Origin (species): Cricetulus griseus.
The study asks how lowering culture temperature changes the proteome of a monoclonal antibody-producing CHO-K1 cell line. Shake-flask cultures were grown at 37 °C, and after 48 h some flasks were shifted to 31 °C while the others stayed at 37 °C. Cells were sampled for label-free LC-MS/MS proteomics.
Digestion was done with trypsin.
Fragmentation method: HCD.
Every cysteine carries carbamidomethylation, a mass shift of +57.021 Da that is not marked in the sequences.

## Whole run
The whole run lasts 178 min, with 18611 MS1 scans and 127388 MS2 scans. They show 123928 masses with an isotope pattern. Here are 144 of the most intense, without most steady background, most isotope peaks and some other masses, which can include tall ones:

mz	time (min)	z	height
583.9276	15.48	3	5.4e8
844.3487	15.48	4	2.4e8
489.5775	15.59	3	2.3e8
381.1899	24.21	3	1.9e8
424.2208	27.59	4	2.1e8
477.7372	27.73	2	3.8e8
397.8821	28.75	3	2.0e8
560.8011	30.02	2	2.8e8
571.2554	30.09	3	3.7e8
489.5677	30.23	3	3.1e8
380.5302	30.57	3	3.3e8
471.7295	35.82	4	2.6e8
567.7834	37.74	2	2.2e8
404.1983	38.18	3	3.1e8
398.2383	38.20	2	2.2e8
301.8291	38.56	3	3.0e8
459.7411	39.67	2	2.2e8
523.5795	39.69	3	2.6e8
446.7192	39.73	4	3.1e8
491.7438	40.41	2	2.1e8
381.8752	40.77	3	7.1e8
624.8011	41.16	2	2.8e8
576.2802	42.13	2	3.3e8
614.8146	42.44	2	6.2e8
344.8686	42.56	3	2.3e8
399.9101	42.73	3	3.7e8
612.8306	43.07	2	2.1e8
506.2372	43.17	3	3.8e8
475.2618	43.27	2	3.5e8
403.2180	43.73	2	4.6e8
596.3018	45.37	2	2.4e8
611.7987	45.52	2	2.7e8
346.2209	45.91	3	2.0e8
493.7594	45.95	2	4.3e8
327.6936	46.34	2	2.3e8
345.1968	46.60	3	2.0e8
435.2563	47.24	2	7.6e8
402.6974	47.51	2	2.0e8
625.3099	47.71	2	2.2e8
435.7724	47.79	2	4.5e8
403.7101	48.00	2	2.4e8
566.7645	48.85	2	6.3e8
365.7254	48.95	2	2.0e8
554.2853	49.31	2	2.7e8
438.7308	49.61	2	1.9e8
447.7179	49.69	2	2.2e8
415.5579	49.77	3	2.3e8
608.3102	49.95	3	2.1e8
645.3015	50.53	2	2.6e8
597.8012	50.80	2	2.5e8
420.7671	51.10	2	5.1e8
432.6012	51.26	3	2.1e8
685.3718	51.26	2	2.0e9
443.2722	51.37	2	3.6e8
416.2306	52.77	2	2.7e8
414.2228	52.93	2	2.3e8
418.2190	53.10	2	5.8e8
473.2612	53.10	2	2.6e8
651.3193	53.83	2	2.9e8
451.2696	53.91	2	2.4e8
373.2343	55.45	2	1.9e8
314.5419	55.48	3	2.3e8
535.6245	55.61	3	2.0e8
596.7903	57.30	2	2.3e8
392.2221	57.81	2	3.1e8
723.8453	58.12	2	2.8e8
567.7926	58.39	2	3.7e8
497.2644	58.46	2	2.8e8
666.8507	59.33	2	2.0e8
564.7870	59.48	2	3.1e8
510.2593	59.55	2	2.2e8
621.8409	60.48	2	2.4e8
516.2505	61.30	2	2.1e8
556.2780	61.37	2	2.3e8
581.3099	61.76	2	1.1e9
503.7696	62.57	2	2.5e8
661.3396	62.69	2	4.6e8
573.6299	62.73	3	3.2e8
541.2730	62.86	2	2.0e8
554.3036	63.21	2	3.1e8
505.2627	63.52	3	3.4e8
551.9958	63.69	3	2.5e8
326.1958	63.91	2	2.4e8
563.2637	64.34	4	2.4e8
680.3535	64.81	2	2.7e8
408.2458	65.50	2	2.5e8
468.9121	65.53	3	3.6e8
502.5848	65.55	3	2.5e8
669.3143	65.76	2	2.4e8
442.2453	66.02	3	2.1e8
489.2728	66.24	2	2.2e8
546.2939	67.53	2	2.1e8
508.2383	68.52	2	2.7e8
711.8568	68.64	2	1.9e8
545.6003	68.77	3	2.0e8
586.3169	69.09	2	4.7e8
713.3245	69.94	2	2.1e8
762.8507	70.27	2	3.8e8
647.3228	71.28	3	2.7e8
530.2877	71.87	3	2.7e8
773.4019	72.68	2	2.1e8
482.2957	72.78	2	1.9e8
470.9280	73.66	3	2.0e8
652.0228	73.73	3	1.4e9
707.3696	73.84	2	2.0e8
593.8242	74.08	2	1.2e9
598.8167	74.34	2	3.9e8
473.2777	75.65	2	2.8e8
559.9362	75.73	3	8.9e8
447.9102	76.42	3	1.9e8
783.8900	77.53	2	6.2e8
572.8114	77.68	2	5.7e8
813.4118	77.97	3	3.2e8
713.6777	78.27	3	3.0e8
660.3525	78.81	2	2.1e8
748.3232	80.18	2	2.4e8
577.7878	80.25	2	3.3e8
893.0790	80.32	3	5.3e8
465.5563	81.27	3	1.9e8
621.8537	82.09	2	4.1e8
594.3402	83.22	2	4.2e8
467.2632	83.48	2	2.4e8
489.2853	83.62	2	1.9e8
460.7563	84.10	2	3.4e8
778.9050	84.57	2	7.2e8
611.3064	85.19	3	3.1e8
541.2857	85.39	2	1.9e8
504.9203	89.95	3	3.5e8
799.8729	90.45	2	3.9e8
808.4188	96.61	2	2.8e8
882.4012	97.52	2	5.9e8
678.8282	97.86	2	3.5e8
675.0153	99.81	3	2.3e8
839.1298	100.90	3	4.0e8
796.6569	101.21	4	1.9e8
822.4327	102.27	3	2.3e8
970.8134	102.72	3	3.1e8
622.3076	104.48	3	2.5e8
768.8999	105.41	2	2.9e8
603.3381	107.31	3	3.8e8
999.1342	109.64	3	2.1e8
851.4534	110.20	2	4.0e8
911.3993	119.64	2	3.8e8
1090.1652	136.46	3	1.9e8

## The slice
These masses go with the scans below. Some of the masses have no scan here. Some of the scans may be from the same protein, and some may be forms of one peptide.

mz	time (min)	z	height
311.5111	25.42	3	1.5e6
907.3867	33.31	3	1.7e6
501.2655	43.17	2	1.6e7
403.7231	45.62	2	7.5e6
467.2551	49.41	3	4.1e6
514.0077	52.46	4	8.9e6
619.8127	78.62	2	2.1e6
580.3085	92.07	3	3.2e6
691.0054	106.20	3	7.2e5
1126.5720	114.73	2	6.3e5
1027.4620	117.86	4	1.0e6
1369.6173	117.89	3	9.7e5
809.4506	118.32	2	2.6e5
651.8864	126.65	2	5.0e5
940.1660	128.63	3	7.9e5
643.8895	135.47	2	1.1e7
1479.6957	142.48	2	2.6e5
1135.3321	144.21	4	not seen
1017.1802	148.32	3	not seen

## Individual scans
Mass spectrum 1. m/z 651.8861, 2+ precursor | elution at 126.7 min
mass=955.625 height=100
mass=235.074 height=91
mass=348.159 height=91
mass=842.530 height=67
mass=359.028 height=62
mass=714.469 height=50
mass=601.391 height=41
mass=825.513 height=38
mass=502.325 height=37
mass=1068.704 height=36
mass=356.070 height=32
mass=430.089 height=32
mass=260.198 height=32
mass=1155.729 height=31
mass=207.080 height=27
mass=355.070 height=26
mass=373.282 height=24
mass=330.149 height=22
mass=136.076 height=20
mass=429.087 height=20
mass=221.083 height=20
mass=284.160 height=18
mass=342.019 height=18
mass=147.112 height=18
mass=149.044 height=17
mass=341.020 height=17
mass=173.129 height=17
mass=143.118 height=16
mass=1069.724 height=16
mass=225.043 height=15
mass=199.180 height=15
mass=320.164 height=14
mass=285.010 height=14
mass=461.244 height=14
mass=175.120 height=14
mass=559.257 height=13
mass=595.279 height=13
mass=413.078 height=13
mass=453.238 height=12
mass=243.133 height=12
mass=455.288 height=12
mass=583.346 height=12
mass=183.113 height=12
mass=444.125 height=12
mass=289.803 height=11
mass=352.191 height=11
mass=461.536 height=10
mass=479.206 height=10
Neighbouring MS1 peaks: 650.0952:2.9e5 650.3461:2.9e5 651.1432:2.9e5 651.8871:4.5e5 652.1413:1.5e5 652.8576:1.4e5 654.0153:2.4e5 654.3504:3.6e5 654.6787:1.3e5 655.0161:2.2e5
Candidate: M[Oxidation]SLLQLVEILK
Confidence: confident
Could also be: nothing close
Peak annotations: 147.112 [y1]; 207.080 [a2]; 235.074 [b2]; 243.133 [internal-EI]; 260.198 [y2]; 284.160 [b3-CH4SO]; 320.164 [a3]; 330.149 [b3-H2O]; 348.159 [b3]; 373.282 [y3]; 455.288 [internal-LVEI]; 461.244 [b4]; 502.325 [y4]; 601.391 [y5]; 714.469 [y6]; 825.513 [y7-NH3]; 842.530 [y7]; 955.625 [y8]; 1068.704 [y9]; 1155.729 [y10]

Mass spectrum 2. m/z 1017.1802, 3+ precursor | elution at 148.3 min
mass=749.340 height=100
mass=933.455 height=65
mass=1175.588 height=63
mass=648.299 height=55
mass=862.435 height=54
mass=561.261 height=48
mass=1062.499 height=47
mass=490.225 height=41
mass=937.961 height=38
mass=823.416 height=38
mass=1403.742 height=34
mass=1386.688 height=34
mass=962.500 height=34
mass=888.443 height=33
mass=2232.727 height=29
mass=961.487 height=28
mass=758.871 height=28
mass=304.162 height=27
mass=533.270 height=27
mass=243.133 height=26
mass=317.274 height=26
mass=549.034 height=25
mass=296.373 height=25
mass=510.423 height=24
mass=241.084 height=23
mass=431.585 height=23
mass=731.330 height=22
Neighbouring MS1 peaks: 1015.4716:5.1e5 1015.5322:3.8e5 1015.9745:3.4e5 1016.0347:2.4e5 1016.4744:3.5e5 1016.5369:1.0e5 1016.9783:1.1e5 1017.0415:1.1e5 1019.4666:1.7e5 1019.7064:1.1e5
Candidate: LLSAMCIVGEESILEEVLEALTSAGEER at M+1
Confidence: fairly confident
Could also be: nothing close
Peak annotations: 243.133 [internal-LE]; 304.162 [y2]; 490.225 [y4]; 561.261 [y5]; 648.299 [y6]; 731.330 [y7-H2O]; 749.340 [y7]; 823.416 [y15++]; 862.435 [y8]; 933.455 [y9]; 1062.499 [y10]; 1175.588 [y11]; 1386.688 [y13-NH3]

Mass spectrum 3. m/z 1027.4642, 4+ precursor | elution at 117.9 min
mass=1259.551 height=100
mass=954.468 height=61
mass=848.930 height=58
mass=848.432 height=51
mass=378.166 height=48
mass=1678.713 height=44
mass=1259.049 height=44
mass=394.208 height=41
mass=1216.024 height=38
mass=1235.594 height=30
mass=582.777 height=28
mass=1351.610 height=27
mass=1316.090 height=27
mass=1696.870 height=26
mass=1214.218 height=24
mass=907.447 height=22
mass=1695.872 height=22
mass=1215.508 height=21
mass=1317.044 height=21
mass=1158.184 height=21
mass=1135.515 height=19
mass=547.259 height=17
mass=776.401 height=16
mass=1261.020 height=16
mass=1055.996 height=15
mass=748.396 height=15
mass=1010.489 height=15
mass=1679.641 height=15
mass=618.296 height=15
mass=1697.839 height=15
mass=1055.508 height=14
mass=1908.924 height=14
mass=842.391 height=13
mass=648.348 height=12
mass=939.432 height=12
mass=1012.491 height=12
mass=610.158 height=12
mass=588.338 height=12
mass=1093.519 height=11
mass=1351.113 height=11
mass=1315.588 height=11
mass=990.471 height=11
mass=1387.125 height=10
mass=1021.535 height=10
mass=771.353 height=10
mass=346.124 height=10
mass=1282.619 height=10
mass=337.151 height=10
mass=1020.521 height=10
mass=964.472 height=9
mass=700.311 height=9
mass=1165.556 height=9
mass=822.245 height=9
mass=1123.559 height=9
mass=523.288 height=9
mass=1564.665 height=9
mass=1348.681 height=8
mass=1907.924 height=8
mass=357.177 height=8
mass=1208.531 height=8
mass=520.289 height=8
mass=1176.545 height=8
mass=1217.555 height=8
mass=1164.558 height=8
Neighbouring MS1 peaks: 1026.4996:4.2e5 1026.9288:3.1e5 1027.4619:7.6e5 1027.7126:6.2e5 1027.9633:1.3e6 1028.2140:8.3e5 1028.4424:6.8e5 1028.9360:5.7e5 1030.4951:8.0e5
Candidate: [Acetyl]-AEPQPAPSGLTDEAAISCCSDPDPSTKDFLMQQTMLR
Confidence: fairly confident
Could also be: nothing close
Peak annotations: 346.124 [internal-TDE]; 394.208 [internal-PQPA]; 520.289 [y4]; 523.288 [internal-PAPSGL]; 547.259 [b5-H2O]; 618.296 [b6-H2O]; 648.348 [y5]; 776.401 [y6]; 848.432 [y14++]; 848.930 [y14++ 13C]; 907.447 [y7]; 954.468 [y16++]; 990.471 [b10]; 1020.521 [y8]; 1055.508 [y18++]; 1135.515 [y19++]; 1215.508 [y20++]; 1259.049 [y21++]; 1259.551 [y21++ 13C]; 1282.619 [y10]; 1315.588 [y22++]; 1316.090 [y22++ 13C]; 1351.113 [y23++]; 1351.610 [y23++ 13C]; 1695.872 [y14]; 1696.870 [y14 13C]; 1907.924 [y16]; 1908.924 [y16 13C]

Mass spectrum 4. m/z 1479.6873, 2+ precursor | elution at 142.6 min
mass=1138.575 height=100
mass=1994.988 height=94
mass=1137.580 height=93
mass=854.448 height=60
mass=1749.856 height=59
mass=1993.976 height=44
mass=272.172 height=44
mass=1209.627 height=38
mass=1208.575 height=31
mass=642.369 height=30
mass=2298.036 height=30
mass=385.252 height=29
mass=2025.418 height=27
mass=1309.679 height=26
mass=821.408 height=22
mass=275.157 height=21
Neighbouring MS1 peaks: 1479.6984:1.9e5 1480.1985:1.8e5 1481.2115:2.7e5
Candidate: LLDDGFGMDPFPDDLTAPWPDWALPR at M+1
Confidence: fairly confident
Could also be: nothing close
Peak annotations: 272.172 [y2]; 385.252 [y3]; 642.369 [y5]; 854.448 [y7]; 1137.580 [y9]; 1138.575 [y9 13C]; 1309.679 [y11]; 1749.856 [y15]; 1993.976 [y17]; 1994.988 [y17 13C]

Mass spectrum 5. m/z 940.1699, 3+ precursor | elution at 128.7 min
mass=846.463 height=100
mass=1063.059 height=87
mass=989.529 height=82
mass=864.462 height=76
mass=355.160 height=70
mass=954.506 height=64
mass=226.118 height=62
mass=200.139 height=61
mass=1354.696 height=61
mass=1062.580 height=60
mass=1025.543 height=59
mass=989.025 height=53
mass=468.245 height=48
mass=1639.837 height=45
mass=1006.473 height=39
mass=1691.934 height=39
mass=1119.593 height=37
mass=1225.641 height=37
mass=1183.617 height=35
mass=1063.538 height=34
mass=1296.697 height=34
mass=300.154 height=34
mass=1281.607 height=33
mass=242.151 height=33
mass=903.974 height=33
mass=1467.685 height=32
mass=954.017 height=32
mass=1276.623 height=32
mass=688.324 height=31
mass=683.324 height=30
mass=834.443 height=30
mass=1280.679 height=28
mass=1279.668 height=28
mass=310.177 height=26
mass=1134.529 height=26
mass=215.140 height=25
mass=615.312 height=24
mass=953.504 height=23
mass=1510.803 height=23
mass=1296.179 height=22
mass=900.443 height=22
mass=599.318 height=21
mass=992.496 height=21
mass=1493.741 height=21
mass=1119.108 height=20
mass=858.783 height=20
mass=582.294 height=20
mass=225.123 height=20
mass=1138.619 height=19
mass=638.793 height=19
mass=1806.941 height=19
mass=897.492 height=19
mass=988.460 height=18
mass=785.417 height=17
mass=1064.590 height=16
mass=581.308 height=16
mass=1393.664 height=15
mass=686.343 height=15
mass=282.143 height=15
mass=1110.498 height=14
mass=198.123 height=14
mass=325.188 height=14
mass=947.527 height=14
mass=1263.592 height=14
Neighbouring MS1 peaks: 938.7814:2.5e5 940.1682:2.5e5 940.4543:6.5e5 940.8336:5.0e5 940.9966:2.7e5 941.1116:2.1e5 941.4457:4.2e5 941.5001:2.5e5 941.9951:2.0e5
Candidate: NLPQELFAVDPTTISQGLKDDILYK
Confidence: confident
Could also be: nothing close
Peak annotations: 200.139 [a2]; 282.143 [internal-PTT-H2O]; 300.154 [internal-PTT]; 310.177 [y2]; 325.188 [b3]; 355.160 [internal-PQE]; 468.245 [internal-LPQE]; 582.294 [b5]; 615.312 [internal-PQELF]; 686.343 [internal-PQELFA]; 846.463 [y15++]; 903.974 [y16++]; 953.504 [y17++]; 989.025 [y18++]; 989.529 [y18++ 13C]; 1062.580 [y19++]; 1064.590 [y9]; 1119.108 [y20++]; 1183.617 [y21++]; 1279.668 [y11]; 1280.679 [y11 13C]; 1296.179 [y23++]; 1691.934 [y15]; 1806.941 [y16]
Probable co-eluting peptide: IQEGVESLAGYADIFLR, 2+, precursor 940.99. Ions: 242.151 [b2]; 954.506 [y8]; 1025.543 [y9]; 1138.619 [y10]; 1354.696 [y12]; 1639.837 [y15]

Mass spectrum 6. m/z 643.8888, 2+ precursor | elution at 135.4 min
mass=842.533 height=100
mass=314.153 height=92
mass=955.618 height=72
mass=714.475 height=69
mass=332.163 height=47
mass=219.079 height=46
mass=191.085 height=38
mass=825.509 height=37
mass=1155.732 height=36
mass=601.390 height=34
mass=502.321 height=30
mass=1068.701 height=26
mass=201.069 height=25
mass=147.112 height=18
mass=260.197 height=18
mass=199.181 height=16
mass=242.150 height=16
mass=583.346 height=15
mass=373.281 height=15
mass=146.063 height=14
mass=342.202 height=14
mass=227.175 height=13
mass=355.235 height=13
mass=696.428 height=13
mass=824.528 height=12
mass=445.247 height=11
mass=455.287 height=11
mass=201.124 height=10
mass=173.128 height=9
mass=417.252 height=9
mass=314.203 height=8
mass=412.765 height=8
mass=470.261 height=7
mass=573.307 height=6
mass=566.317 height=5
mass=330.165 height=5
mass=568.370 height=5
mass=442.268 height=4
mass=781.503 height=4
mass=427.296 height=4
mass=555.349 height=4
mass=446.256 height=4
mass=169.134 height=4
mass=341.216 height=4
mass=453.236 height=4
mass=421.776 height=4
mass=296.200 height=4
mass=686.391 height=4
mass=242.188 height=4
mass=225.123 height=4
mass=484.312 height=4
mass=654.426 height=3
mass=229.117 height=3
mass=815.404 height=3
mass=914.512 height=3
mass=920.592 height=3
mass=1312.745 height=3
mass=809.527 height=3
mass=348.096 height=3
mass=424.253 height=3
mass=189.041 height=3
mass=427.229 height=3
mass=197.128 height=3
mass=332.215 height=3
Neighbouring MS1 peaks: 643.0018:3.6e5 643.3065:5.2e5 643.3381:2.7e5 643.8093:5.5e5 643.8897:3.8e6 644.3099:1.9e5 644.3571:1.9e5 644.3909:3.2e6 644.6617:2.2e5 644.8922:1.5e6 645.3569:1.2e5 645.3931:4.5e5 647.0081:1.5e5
Relative to scan 1, this peptide measures about 15.99 Da lighter. The peaks in common include that scan's y3, y4, y5, y6, y7, y8, y9 and y10. Moved by the same mass: scan 1's b2 to 219.079, b3 to 332.163, b4 to 445.247.
Candidate: MSLLQLVEILK
Confidence: confident
Could also be: nothing close
Peak annotations: 147.112 [y1]; 173.128 [internal-SL-CO]; 191.085 [a2]; 199.181 [internal-LL-CO]; 201.069 [b2-H2O]; 201.124 [internal-SL]; 219.079 [b2]; 227.175 [internal-LL]; 229.117 [internal-VE]; 242.150 [internal-LQ]; 242.188 [y2-H2O]; 260.197 [y2]; 314.153 [b3-H2O]; 332.163 [b3]; 341.216 [internal-QLV]; 342.202 [internal-LVE]; 355.235 [internal-LLQ]; 373.281 [y3]; 412.765 [y7-H2O++]; 417.252 [a4]; 442.268 [internal-SLLQ]; 445.247 [b4]; 455.287 [internal-LVEI]; 470.261 [internal-QLVE]; 484.312 [y4-H2O]; 502.321 [y4]; 573.307 [b5]; 601.390 [y5]; 686.391 [b6]; 714.475 [y6]; 824.528 [y7-H2O]; 825.509 [y7-NH3]; 842.533 [y7]; 955.618 [y8]; 1068.701 [y9]; 1155.732 [y10]

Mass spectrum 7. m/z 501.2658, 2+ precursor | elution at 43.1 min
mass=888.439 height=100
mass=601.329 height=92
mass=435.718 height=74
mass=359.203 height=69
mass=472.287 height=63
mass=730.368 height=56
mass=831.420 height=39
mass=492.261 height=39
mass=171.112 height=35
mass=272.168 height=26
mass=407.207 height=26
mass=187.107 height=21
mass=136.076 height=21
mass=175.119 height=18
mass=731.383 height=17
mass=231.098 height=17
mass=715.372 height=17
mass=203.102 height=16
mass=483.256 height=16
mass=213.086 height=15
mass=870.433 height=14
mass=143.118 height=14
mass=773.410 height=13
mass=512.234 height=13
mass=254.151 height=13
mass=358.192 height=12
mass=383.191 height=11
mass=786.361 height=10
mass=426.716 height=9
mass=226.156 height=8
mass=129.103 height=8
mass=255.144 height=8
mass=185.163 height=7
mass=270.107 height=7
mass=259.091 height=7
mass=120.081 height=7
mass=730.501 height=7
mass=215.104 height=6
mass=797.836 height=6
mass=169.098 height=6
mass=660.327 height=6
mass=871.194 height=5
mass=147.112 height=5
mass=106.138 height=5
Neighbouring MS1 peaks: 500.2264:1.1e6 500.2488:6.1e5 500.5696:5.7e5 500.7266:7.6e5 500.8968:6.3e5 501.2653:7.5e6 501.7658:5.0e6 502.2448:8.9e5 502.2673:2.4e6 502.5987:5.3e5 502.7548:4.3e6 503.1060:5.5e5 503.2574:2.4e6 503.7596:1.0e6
Candidate: LGTEEISPR
Confidence: confident
Could also be: nothing close
Peak annotations: 143.118 [a2]; 171.112 [b2]; 175.119 [y1]; 203.102 [internal-TE-CO]; 213.086 [internal-TE-H2O]; 231.098 [internal-TE]; 254.151 [b3-H2O]; 255.144 [y2-NH3]; 259.091 [internal-EE]; 272.168 [y2]; 359.203 [y3]; 383.191 [b4-H2O]; 407.207 [y7-H2O++]; 435.718 [y8-H2O++]; 472.287 [y4]; 492.261 [parent-H2O++]; 512.234 [b5-H2O]; 601.329 [y5]; 831.420 [y7]; 870.433 [y8-H2O]; 888.439 [y8]

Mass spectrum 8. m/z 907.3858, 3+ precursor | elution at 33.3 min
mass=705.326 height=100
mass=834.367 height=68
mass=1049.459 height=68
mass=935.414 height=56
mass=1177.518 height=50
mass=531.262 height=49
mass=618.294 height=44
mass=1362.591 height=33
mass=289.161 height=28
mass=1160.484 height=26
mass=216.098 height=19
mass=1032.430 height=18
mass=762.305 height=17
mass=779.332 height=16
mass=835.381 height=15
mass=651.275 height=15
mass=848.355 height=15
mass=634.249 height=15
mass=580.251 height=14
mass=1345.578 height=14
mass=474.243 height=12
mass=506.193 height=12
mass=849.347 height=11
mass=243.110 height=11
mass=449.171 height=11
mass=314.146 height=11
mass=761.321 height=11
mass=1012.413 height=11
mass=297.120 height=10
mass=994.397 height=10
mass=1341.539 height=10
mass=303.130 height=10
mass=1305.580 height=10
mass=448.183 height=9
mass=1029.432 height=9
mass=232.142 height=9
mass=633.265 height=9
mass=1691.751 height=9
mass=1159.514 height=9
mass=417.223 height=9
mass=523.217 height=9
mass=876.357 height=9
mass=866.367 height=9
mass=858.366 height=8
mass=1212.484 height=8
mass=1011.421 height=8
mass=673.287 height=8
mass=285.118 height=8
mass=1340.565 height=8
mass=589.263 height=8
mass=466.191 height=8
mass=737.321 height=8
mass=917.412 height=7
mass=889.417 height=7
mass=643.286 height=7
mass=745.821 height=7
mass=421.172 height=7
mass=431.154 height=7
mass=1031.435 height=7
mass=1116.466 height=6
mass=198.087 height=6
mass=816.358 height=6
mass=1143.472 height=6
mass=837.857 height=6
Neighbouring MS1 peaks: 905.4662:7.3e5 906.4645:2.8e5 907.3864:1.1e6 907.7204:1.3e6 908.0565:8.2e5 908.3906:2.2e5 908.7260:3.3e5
Candidate: QSSYGQQSYSNQGQQNTESSGGQGGR
Confidence: confident
Could also be: nothing close
Peak annotations: 198.087 [b2-H2O]; 216.098 [b2]; 232.142 [y2]; 243.110 [internal-NQ]; 285.118 [b3-H2O]; 289.161 [y3]; 303.130 [b3]; 314.146 [internal-GQQ]; 417.223 [y4]; 448.183 [b4-H2O]; 449.171 [b4-NH3]; 466.191 [b4]; 474.243 [y5]; 506.193 [b5-NH3]; 523.217 [b5]; 531.262 [y6]; 580.251 [y12-H2O++]; 589.263 [y12++]; 618.294 [y7]; 633.265 [b6-H2O]; 634.249 [b6-NH3]; 651.275 [b6]; 673.287 [y14-NH3++]; 705.326 [y8]; 737.321 [y15-NH3++]; 745.821 [y15++]; 761.321 [b7-H2O]; 762.305 [b7-NH3]; 779.332 [b7]; 816.358 [y9-H2O]; 834.367 [y9]; 837.857 [y17-NH3++]; 848.355 [b8-H2O]; 849.347 [b8-NH3]; 866.367 [b8]; 917.412 [y10-H2O]; 935.414 [y10]; 1011.421 [b9-H2O]; 1012.413 [b9-NH3]; 1029.432 [b9]; 1031.435 [y11-H2O]; 1032.430 [y11-NH3]; 1049.459 [y11]; 1116.466 [b10]; 1159.514 [y12-H2O]; 1160.484 [y12-NH3]; 1177.518 [y12]; 1212.484 [b11-H2O]; 1305.580 [y13]; 1340.565 [b12-H2O]; 1341.539 [b12-NH3]; 1345.578 [y14-NH3]; 1362.591 [y14]; 1691.751 [y17]

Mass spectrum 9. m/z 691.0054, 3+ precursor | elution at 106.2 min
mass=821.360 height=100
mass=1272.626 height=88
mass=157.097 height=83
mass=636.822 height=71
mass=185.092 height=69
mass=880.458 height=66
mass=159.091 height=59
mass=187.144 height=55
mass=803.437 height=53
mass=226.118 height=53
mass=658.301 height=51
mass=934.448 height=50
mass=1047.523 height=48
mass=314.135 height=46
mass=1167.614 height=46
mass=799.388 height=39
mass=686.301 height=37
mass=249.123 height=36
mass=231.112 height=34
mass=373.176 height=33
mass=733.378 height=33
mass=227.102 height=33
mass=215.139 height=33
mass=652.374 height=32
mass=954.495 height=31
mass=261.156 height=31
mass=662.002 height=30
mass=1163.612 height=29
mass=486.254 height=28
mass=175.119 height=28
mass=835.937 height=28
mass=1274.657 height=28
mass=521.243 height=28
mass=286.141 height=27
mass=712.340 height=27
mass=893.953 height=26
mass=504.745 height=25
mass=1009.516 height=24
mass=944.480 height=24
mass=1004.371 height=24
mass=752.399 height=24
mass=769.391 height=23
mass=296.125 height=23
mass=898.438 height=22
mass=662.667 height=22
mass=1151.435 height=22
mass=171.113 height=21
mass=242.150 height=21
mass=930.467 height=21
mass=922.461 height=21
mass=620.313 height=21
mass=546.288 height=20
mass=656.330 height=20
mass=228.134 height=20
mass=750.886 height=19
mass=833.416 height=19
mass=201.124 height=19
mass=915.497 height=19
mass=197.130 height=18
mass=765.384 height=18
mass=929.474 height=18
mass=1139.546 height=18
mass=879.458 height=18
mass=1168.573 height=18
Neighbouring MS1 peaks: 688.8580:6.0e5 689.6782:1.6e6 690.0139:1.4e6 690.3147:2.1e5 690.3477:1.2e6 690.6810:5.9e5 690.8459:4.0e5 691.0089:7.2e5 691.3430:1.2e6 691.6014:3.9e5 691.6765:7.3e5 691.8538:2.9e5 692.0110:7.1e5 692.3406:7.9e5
Candidate: SPESGLDLPQLLYHMENK
Confidence: confident
Could also be: nothing close
Peak annotations: 157.097 [a2]; 171.113 [internal-GL]; 185.092 [b2]; 226.118 [internal-PQ]; 227.102 [internal-PE]; 242.150 [internal-QL]; 261.156 [y2]; 286.141 [a3]; 296.125 [b3-H2O]; 314.135 [b3]; 373.176 [y3-NH3]; 521.243 [y4]; 636.822 [y10++]; 658.301 [y5]; 662.002 [y17+++]; 686.301 [b7]; 750.886 [y12++]; 799.388 [b8]; 821.360 [y6]; 835.937 [y14++]; 879.458 [y15++]; 934.448 [y7]; 1047.523 [y8]; 1272.626 [y10]

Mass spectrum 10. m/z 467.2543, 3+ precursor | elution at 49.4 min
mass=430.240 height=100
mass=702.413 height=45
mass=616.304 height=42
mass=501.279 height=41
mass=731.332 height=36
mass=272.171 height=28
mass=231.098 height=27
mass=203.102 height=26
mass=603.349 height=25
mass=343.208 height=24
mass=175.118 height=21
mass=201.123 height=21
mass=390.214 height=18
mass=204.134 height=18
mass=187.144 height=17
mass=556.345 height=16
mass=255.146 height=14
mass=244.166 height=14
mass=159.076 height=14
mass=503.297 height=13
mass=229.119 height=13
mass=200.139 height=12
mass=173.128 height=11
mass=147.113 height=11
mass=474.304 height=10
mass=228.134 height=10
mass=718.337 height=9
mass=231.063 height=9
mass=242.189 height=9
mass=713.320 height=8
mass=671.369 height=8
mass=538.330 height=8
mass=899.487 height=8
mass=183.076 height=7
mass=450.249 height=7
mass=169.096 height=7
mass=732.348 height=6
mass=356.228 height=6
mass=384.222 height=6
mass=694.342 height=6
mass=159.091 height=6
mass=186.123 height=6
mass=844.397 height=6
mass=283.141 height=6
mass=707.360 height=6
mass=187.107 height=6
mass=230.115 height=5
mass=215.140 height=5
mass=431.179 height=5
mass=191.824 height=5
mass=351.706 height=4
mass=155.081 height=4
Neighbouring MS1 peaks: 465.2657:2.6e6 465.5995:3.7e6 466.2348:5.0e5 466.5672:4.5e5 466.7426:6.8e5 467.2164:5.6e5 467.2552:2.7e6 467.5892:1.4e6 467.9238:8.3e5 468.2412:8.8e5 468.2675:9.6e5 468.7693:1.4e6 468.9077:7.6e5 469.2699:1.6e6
Candidate: LKNISLDDASAPR
Confidence: confident
Could also be: nothing close
Peak annotations: 159.076 [internal-AS]; 169.096 [internal-AP]; 173.128 [internal-IS-CO]; 175.118 [y1]; 200.139 [internal-NI-CO]; 201.123 [internal-IS]; 228.134 [internal-NI]; 229.119 [internal-LD]; 230.115 [internal-ASA]; 231.063 [internal-DD]; 242.189 [b2]; 255.146 [y2-NH3]; 272.171 [y2]; 343.208 [y3]; 356.228 [b3]; 384.222 [b7-NH3++]; 430.240 [y4]; 431.179 [internal-SLDD]; 450.249 [b8++]; 501.279 [y5]; 538.330 [b5-H2O]; 556.345 [b5]; 616.304 [y6]; 713.320 [y7-H2O]; 731.332 [y7]; 899.487 [b8]

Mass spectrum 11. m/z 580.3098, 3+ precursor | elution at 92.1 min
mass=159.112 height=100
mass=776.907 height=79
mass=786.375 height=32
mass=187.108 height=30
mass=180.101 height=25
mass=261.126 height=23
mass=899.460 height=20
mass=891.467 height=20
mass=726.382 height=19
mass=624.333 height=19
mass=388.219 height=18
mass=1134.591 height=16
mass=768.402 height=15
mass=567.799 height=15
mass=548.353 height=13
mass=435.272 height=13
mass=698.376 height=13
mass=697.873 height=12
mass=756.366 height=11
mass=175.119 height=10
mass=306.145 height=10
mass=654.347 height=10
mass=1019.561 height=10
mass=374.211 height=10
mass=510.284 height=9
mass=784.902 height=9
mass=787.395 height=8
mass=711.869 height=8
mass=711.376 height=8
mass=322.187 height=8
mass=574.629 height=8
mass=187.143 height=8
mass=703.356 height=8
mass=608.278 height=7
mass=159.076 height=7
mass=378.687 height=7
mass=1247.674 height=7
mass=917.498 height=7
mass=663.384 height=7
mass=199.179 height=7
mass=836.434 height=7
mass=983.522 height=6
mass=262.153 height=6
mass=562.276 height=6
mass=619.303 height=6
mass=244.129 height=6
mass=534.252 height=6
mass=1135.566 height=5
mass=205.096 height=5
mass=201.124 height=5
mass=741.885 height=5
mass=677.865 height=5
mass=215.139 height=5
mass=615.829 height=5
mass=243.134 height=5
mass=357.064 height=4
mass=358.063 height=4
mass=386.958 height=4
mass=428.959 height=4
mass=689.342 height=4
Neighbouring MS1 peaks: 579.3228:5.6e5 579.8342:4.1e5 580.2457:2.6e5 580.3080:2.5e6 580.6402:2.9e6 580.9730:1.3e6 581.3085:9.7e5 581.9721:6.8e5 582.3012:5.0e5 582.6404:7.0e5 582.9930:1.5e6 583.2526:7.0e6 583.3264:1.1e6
Candidate: SVTGFLDKNNDLLFR
Confidence: confident
Could also be: nothing close
Peak annotations: 159.076 [internal-TG]; 159.112 [a2]; 175.119 [y1]; 187.108 [b2]; 201.124 [internal-VT]; 205.096 [internal-GF]; 244.129 [internal-DK]; 306.145 [internal-TGF]; 322.187 [y2]; 435.272 [y3]; 510.284 [y8++]; 548.353 [y4]; 567.799 [y9++]; 574.629 [parent-NH3+++]; 615.829 [y10-NH3++]; 663.384 [y5]; 697.873 [y11++]; 698.376 [y11++ 13C]; 726.382 [y12++]; 768.402 [y13-NH3++]; 776.907 [y13++]; 891.467 [y7]; 1019.561 [y8]; 1134.591 [y9]; 1247.674 [y10]

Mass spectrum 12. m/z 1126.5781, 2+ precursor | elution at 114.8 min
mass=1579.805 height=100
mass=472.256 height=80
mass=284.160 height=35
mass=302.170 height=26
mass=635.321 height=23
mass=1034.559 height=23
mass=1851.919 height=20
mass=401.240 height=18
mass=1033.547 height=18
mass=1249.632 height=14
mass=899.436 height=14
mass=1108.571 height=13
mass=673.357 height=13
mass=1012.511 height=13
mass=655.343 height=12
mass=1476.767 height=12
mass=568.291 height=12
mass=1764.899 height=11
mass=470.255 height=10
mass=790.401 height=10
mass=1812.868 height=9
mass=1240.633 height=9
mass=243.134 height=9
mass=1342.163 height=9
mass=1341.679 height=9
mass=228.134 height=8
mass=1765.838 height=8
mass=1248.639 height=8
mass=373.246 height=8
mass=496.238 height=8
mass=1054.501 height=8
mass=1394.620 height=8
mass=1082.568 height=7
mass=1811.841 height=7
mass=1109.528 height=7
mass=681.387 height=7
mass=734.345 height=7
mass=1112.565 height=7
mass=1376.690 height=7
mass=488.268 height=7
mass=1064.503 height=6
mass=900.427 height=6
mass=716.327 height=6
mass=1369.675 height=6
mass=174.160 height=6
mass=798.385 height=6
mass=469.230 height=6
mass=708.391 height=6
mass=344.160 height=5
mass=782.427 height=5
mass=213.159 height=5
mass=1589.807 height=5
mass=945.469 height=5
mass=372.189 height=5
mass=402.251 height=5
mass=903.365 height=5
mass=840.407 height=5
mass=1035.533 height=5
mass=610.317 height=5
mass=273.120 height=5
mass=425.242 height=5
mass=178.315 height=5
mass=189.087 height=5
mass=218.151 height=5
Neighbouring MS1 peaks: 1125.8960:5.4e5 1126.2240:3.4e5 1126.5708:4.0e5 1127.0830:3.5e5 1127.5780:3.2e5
Candidate: TSLVSGQPLEEVITYYPPMK
Confidence: confident
Could also be: nothing close
Peak annotations: 189.087 [b2]; 213.159 [internal-LV]; 243.134 [internal-LE]; 273.120 [internal-SGQ]; 284.160 [b3-H2O]; 302.170 [b3]; 372.189 [internal-VSGQ]; 373.246 [a4]; 401.240 [b4]; 469.230 [internal-PLEE]; 470.255 [b5-H2O]; 472.256 [y4]; 488.268 [b5]; 635.321 [y5]; 655.343 [b7-H2O]; 673.357 [b7]; 790.401 [y13++]; 798.385 [y6]; 899.436 [y7]; 1012.511 [b10]; 1240.633 [b12]; 1369.675 [y11]; 1579.805 [y13]; 1764.899 [y15]; 1851.919 [y16]

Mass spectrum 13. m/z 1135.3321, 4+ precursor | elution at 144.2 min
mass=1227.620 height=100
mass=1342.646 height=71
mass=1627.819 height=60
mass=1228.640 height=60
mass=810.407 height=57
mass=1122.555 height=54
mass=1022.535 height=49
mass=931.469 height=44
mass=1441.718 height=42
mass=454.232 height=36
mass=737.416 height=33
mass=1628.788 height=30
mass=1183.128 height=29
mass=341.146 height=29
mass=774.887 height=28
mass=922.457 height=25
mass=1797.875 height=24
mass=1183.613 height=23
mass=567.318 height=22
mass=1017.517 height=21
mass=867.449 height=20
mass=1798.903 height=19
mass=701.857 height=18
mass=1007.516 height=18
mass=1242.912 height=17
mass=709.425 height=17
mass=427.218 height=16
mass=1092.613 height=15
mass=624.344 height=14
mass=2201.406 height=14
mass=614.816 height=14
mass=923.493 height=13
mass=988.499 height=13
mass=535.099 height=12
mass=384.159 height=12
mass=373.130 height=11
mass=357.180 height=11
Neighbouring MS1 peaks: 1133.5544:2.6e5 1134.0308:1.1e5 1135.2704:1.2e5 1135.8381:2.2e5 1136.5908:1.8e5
Candidate: VVHQDVDLTDPSLEALEISIPQDILGIWVDPIDSTYQYIK
Confidence: fairly confident
Could also be: nothing close
Peak annotations: 341.146 [internal-PQD]; 357.180 [internal-QDI]; 427.218 [internal-LTDP]; 454.232 [internal-IPQD]; 567.318 [internal-PQDIL]; 701.857 [b13-NH3++]; 774.887 [b14++]; 810.407 [b15++]; 922.457 [b17-H2O++]; 931.469 [b17++]; 1007.516 [b9]; 1022.535 [b19-H2O++]; 1122.555 [b10]; 1227.620 [y10]; 1342.646 [y11]; 1441.718 [y12]; 1627.819 [y13]; 1797.875 [y15]

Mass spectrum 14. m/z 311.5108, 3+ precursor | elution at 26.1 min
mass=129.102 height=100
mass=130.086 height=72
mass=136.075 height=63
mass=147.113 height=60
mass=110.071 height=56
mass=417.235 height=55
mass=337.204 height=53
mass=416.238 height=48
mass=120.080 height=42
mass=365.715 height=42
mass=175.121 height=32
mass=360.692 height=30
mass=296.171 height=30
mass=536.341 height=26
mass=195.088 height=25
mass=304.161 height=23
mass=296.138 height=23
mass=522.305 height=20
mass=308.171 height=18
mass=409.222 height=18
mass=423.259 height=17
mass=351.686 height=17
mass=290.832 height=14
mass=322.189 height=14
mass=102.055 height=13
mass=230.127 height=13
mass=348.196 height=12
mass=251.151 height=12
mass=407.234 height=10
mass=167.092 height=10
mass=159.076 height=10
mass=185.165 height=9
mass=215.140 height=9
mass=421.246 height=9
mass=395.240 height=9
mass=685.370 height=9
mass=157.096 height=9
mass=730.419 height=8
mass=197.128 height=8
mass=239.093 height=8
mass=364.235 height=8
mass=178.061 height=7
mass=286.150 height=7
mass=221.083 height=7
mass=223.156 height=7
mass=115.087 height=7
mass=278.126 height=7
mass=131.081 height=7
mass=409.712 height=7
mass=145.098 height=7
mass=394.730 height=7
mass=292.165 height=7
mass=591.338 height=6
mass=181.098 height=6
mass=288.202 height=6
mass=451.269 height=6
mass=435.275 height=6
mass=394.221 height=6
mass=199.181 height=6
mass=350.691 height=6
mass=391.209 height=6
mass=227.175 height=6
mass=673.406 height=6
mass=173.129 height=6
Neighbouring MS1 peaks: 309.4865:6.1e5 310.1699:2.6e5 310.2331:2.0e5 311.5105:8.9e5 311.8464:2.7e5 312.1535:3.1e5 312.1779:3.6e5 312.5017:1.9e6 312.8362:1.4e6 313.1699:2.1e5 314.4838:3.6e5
Candidate: TTEGKQIR
Confidence: fairly confident
Could also be: nothing close
Peak annotations: 102.055 [imm(E)]; 175.121 [y1]; 288.202 [y2]; 365.715 [y6++]; 407.234 [y7-H2O++]; 416.238 [y7++]; 730.419 [y6]

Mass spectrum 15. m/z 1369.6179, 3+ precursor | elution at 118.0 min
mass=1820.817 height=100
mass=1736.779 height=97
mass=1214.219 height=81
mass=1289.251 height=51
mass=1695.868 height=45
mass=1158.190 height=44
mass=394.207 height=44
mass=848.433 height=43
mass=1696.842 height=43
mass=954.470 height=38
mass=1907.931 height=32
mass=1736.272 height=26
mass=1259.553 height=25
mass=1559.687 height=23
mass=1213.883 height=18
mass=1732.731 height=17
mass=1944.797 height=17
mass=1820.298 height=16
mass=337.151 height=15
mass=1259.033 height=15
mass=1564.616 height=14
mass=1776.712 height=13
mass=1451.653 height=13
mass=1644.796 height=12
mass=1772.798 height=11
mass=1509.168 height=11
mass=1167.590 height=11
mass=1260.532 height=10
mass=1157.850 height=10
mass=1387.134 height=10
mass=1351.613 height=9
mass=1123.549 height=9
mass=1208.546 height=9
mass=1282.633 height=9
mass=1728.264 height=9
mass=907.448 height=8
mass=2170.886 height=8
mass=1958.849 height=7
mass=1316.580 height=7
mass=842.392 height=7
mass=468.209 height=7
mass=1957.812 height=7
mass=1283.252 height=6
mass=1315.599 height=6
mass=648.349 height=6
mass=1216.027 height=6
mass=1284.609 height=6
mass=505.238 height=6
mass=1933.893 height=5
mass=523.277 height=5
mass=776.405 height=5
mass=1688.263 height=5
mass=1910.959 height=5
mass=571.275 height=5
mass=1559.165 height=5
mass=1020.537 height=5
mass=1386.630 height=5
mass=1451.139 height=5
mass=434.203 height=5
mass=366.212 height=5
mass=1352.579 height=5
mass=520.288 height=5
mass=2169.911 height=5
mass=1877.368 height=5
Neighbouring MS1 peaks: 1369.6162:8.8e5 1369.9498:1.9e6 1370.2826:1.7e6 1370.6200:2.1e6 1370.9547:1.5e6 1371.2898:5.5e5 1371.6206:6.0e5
Same neutral mass as scan 3, at another charge and at about the same time. Shared peaks include that scan's y8, y10, y14, y14++, y16, y16++, y21++ and y22++.
Candidate: [Acetyl]-AEPQPAPSGLTDEAAISCCSDPDPSTKDFLMQQTMLR
Confidence: fairly confident
Could also be: nothing close
Peak annotations: 394.207 [internal-PQPA]; 468.209 [b4]; 520.288 [y4]; 571.275 [internal-PSGLTD]; 648.349 [y5]; 776.405 [y6]; 848.433 [y14++]; 907.448 [y7]; 954.470 [y16++]; 1020.537 [y8]; 1167.590 [y9]; 1259.033 [y21++]; 1282.633 [y10]; 1315.599 [y22++]; 1386.630 [y24++]; 1387.134 [y24++ 13C]; 1451.139 [y25++]; 1451.653 [y25++ 13C]; 1559.165 [y27++]; 1695.868 [y14]; 1736.272 [y31++]; 1736.779 [y31++ 13C]; 1820.298 [y33++]; 1820.817 [b18-NH3]; 1907.931 [y16]

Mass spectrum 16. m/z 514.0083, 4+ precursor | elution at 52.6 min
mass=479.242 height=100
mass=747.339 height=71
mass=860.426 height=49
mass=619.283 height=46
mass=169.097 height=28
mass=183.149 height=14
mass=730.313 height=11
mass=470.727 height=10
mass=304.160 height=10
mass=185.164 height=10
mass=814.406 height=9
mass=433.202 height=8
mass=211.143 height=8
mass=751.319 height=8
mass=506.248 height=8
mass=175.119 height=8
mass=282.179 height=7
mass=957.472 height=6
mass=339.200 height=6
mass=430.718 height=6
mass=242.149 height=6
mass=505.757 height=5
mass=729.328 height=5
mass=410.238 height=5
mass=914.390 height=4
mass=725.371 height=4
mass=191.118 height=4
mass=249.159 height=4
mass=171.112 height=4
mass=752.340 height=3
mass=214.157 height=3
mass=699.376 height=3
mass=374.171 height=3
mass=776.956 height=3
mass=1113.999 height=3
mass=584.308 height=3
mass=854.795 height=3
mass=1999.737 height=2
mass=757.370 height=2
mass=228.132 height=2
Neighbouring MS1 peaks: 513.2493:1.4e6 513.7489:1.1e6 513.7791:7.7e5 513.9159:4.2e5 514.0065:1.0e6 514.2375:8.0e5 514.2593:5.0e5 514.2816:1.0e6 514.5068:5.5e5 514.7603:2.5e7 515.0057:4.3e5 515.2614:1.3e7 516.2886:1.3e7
Candidate: FGVPAEGRSPPPFPGEPWK at M+1
Confidence: doubtful
Could also be: nothing close
Peak annotations: 304.160 [b3]; 430.718 [y7++]; 470.727 [y8-NH3++]; 479.242 [y8++]; 814.406 [b8]; 860.426 [y7]; 957.472 [y8]

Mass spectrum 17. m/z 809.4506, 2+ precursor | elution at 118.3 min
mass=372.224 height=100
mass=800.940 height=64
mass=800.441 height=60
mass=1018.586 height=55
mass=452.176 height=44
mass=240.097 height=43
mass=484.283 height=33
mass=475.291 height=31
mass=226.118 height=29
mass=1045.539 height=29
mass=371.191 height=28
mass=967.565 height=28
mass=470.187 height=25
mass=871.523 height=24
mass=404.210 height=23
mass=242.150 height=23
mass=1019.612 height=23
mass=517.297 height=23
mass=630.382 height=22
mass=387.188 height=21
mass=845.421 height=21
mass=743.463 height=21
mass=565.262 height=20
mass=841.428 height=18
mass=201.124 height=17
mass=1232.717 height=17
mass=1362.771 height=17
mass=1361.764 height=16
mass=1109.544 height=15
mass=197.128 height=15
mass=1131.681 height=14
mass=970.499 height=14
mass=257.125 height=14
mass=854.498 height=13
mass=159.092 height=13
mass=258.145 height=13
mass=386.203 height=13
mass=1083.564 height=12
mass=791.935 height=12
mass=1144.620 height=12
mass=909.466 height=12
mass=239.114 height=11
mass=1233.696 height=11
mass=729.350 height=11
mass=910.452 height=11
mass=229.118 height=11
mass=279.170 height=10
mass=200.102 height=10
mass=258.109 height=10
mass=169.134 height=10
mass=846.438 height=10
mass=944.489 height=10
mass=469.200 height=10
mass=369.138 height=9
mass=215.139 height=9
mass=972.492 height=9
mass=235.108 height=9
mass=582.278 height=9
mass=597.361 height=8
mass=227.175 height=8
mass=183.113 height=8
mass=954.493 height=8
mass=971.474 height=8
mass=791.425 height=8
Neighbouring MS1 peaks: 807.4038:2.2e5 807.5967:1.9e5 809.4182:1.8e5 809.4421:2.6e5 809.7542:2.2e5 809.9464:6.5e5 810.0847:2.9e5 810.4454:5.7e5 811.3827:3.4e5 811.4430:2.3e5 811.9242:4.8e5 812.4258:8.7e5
Candidate: QQETLFQLLIQEK
Confidence: fairly confident
Could also be: nothing close
Peak annotations: 197.128 [internal-TL-H2O]; 215.139 [internal-TL]; 227.175 [internal-LL]; 239.114 [b2-H2O]; 240.097 [b2-NH3]; 242.150 [internal-QL]; 257.125 [b2]; 258.109 [internal-QE]; 258.145 [y2-H2O]; 369.138 [b3-NH3]; 371.191 [internal-IQE]; 386.203 [y3-H2O]; 387.188 [y3-NH3]; 404.210 [y3]; 469.200 [b4-H2O]; 470.187 [b4-NH3]; 517.297 [y4]; 582.278 [b5-H2O]; 630.382 [y5]; 729.350 [b6-H2O]; 743.463 [y6]; 800.441 [parent-H2O++]; 800.940 [parent-NH3++]; 854.498 [y7-NH3]; 871.523 [y7]; 970.499 [b8-H2O]; 971.474 [b8-NH3]; 1018.586 [y8]; 1083.564 [b9-H2O]; 1131.681 [y9]; 1232.717 [y10]; 1361.764 [y11]; 1362.771 [y11 13C]

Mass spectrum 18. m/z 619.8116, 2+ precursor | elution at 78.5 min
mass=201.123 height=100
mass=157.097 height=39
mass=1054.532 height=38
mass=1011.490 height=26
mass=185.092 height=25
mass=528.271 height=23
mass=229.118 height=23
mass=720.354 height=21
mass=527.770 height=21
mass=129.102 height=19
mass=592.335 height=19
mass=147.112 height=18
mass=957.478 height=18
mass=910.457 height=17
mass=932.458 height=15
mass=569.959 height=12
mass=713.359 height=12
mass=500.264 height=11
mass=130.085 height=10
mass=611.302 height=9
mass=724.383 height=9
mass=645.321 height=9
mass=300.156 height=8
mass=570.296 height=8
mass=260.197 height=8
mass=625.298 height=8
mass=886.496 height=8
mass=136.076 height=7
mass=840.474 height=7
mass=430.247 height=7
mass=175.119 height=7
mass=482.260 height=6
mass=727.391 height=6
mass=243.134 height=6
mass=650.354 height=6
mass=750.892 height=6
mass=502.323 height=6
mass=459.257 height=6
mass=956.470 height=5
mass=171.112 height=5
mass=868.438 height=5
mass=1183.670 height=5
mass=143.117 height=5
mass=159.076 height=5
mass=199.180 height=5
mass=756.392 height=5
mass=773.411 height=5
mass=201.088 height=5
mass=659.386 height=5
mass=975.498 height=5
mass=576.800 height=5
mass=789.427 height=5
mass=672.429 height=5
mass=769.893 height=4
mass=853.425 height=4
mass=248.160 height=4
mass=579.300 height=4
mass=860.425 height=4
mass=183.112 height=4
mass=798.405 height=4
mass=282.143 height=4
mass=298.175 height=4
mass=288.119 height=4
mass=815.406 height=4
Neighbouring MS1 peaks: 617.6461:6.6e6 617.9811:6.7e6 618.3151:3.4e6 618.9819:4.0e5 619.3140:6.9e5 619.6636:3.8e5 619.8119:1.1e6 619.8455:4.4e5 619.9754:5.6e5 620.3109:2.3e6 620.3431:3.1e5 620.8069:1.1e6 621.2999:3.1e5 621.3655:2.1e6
Candidate: SPPPFPGEPWK
Confidence: confident
Could also be: nothing close
Peak annotations: 129.102 [y1-H2O]; 130.085 [y1-NH3]; 147.112 [y1]; 157.097 [a2]; 185.092 [b2]; 282.143 [b3]; 430.247 [y3]; 527.770 [y9++]; 528.271 [y9++ 13C]; 611.302 [parent-NH3++]; 625.298 [internal-PPFPGE]; 713.359 [y6]; 860.425 [y7]; 957.478 [y8]; 1054.532 [y9]
Probable co-eluting peptide: DIEAMDPSILKGEPASGK, 3+, precursor 619.98. Ions: 229.118 [b2]; 459.257 [y5]; 645.321 [y7]; 773.411 [y8]; 886.496 [y9]; 1183.670 [y12]

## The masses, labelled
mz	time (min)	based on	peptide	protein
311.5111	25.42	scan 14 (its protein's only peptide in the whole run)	TTEGKQIR	Thsd7a (rests on one peptide)
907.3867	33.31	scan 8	QSSYGQQSYSNQGQQNTESSGGQGGR	TATA-binding protein-associated factor 2N-like protein (A0A061I2P9)
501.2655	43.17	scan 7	LGTEEISPR	Myo1c
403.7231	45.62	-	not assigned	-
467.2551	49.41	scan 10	LKNISLDDASAPR	Csde1
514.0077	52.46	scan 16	FGVPAEGRSPPPFPGEPWK at M+1 (only a guess)	Hspb8, if the peptide is right
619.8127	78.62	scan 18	SPPPFPGEPWK	Hspb8
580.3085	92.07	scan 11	SVTGFLDKNNDLLFR	Myo1c
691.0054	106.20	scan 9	SPESGLDLPQLLYHMENK	Inositol polyphosphate 1-phosphatase (A0A9J7FBF3)
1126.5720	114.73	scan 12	TSLVSGQPLEEVITYYPPMK	Ptges2
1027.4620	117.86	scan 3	[Acetyl]-AEPQPAPSGLTDEAAISCCSDPDPSTKDFLMQQTMLR	Glo1
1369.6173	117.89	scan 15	[Acetyl]-AEPQPAPSGLTDEAAISCCSDPDPSTKDFLMQQTMLR	Glo1
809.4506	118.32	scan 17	QQETLFQLLIQEK	Inositol polyphosphate 1-phosphatase (A0A9J7FBF3)
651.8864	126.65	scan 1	M[Oxidation]SLLQLVEILK	Myo1c
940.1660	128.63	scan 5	NLPQELFAVDPTTISQGLKDDILYK	Dusp12
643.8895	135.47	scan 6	MSLLQLVEILK	Myo1c
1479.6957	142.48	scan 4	LLDDGFGMDPFPDDLTAPWPDWALPR at M+1	Hspb8
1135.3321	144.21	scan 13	VVHQDVDLTDPSLEALEISIPQDILGIWVDPIDSTYQYIK	Inositol polyphosphate 1-phosphatase (A0A9J7FBF3)
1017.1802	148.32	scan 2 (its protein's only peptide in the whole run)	LLSAMCIVGEESILEEVLEALTSAGEER at M+1	Diaph3 (rests on one peptide)

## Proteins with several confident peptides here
- Scans 1, 6, 7 and 11: 3 peptides of Unconventional myosin-Ic (Myo1c, A0A8C2M4C8). These scans cover residues 554-568, 606-616 and 901-909 of its 1063 residues.
- Scans 4 and 18: 2 peptides of Heat shock protein beta-8 (Hspb8, G3GU64). These scans cover residues 30-55 and 87-97 of its 196 residues. Scan 16 may belong here too.
- Scans 9, 13 and 17: 3 peptides of Inositol polyphosphate 1-phosphatase (LOC100755639, A0A9J7FBF3). These scans cover residues 24-36, 124-163 and 339-356 of its 397 residues.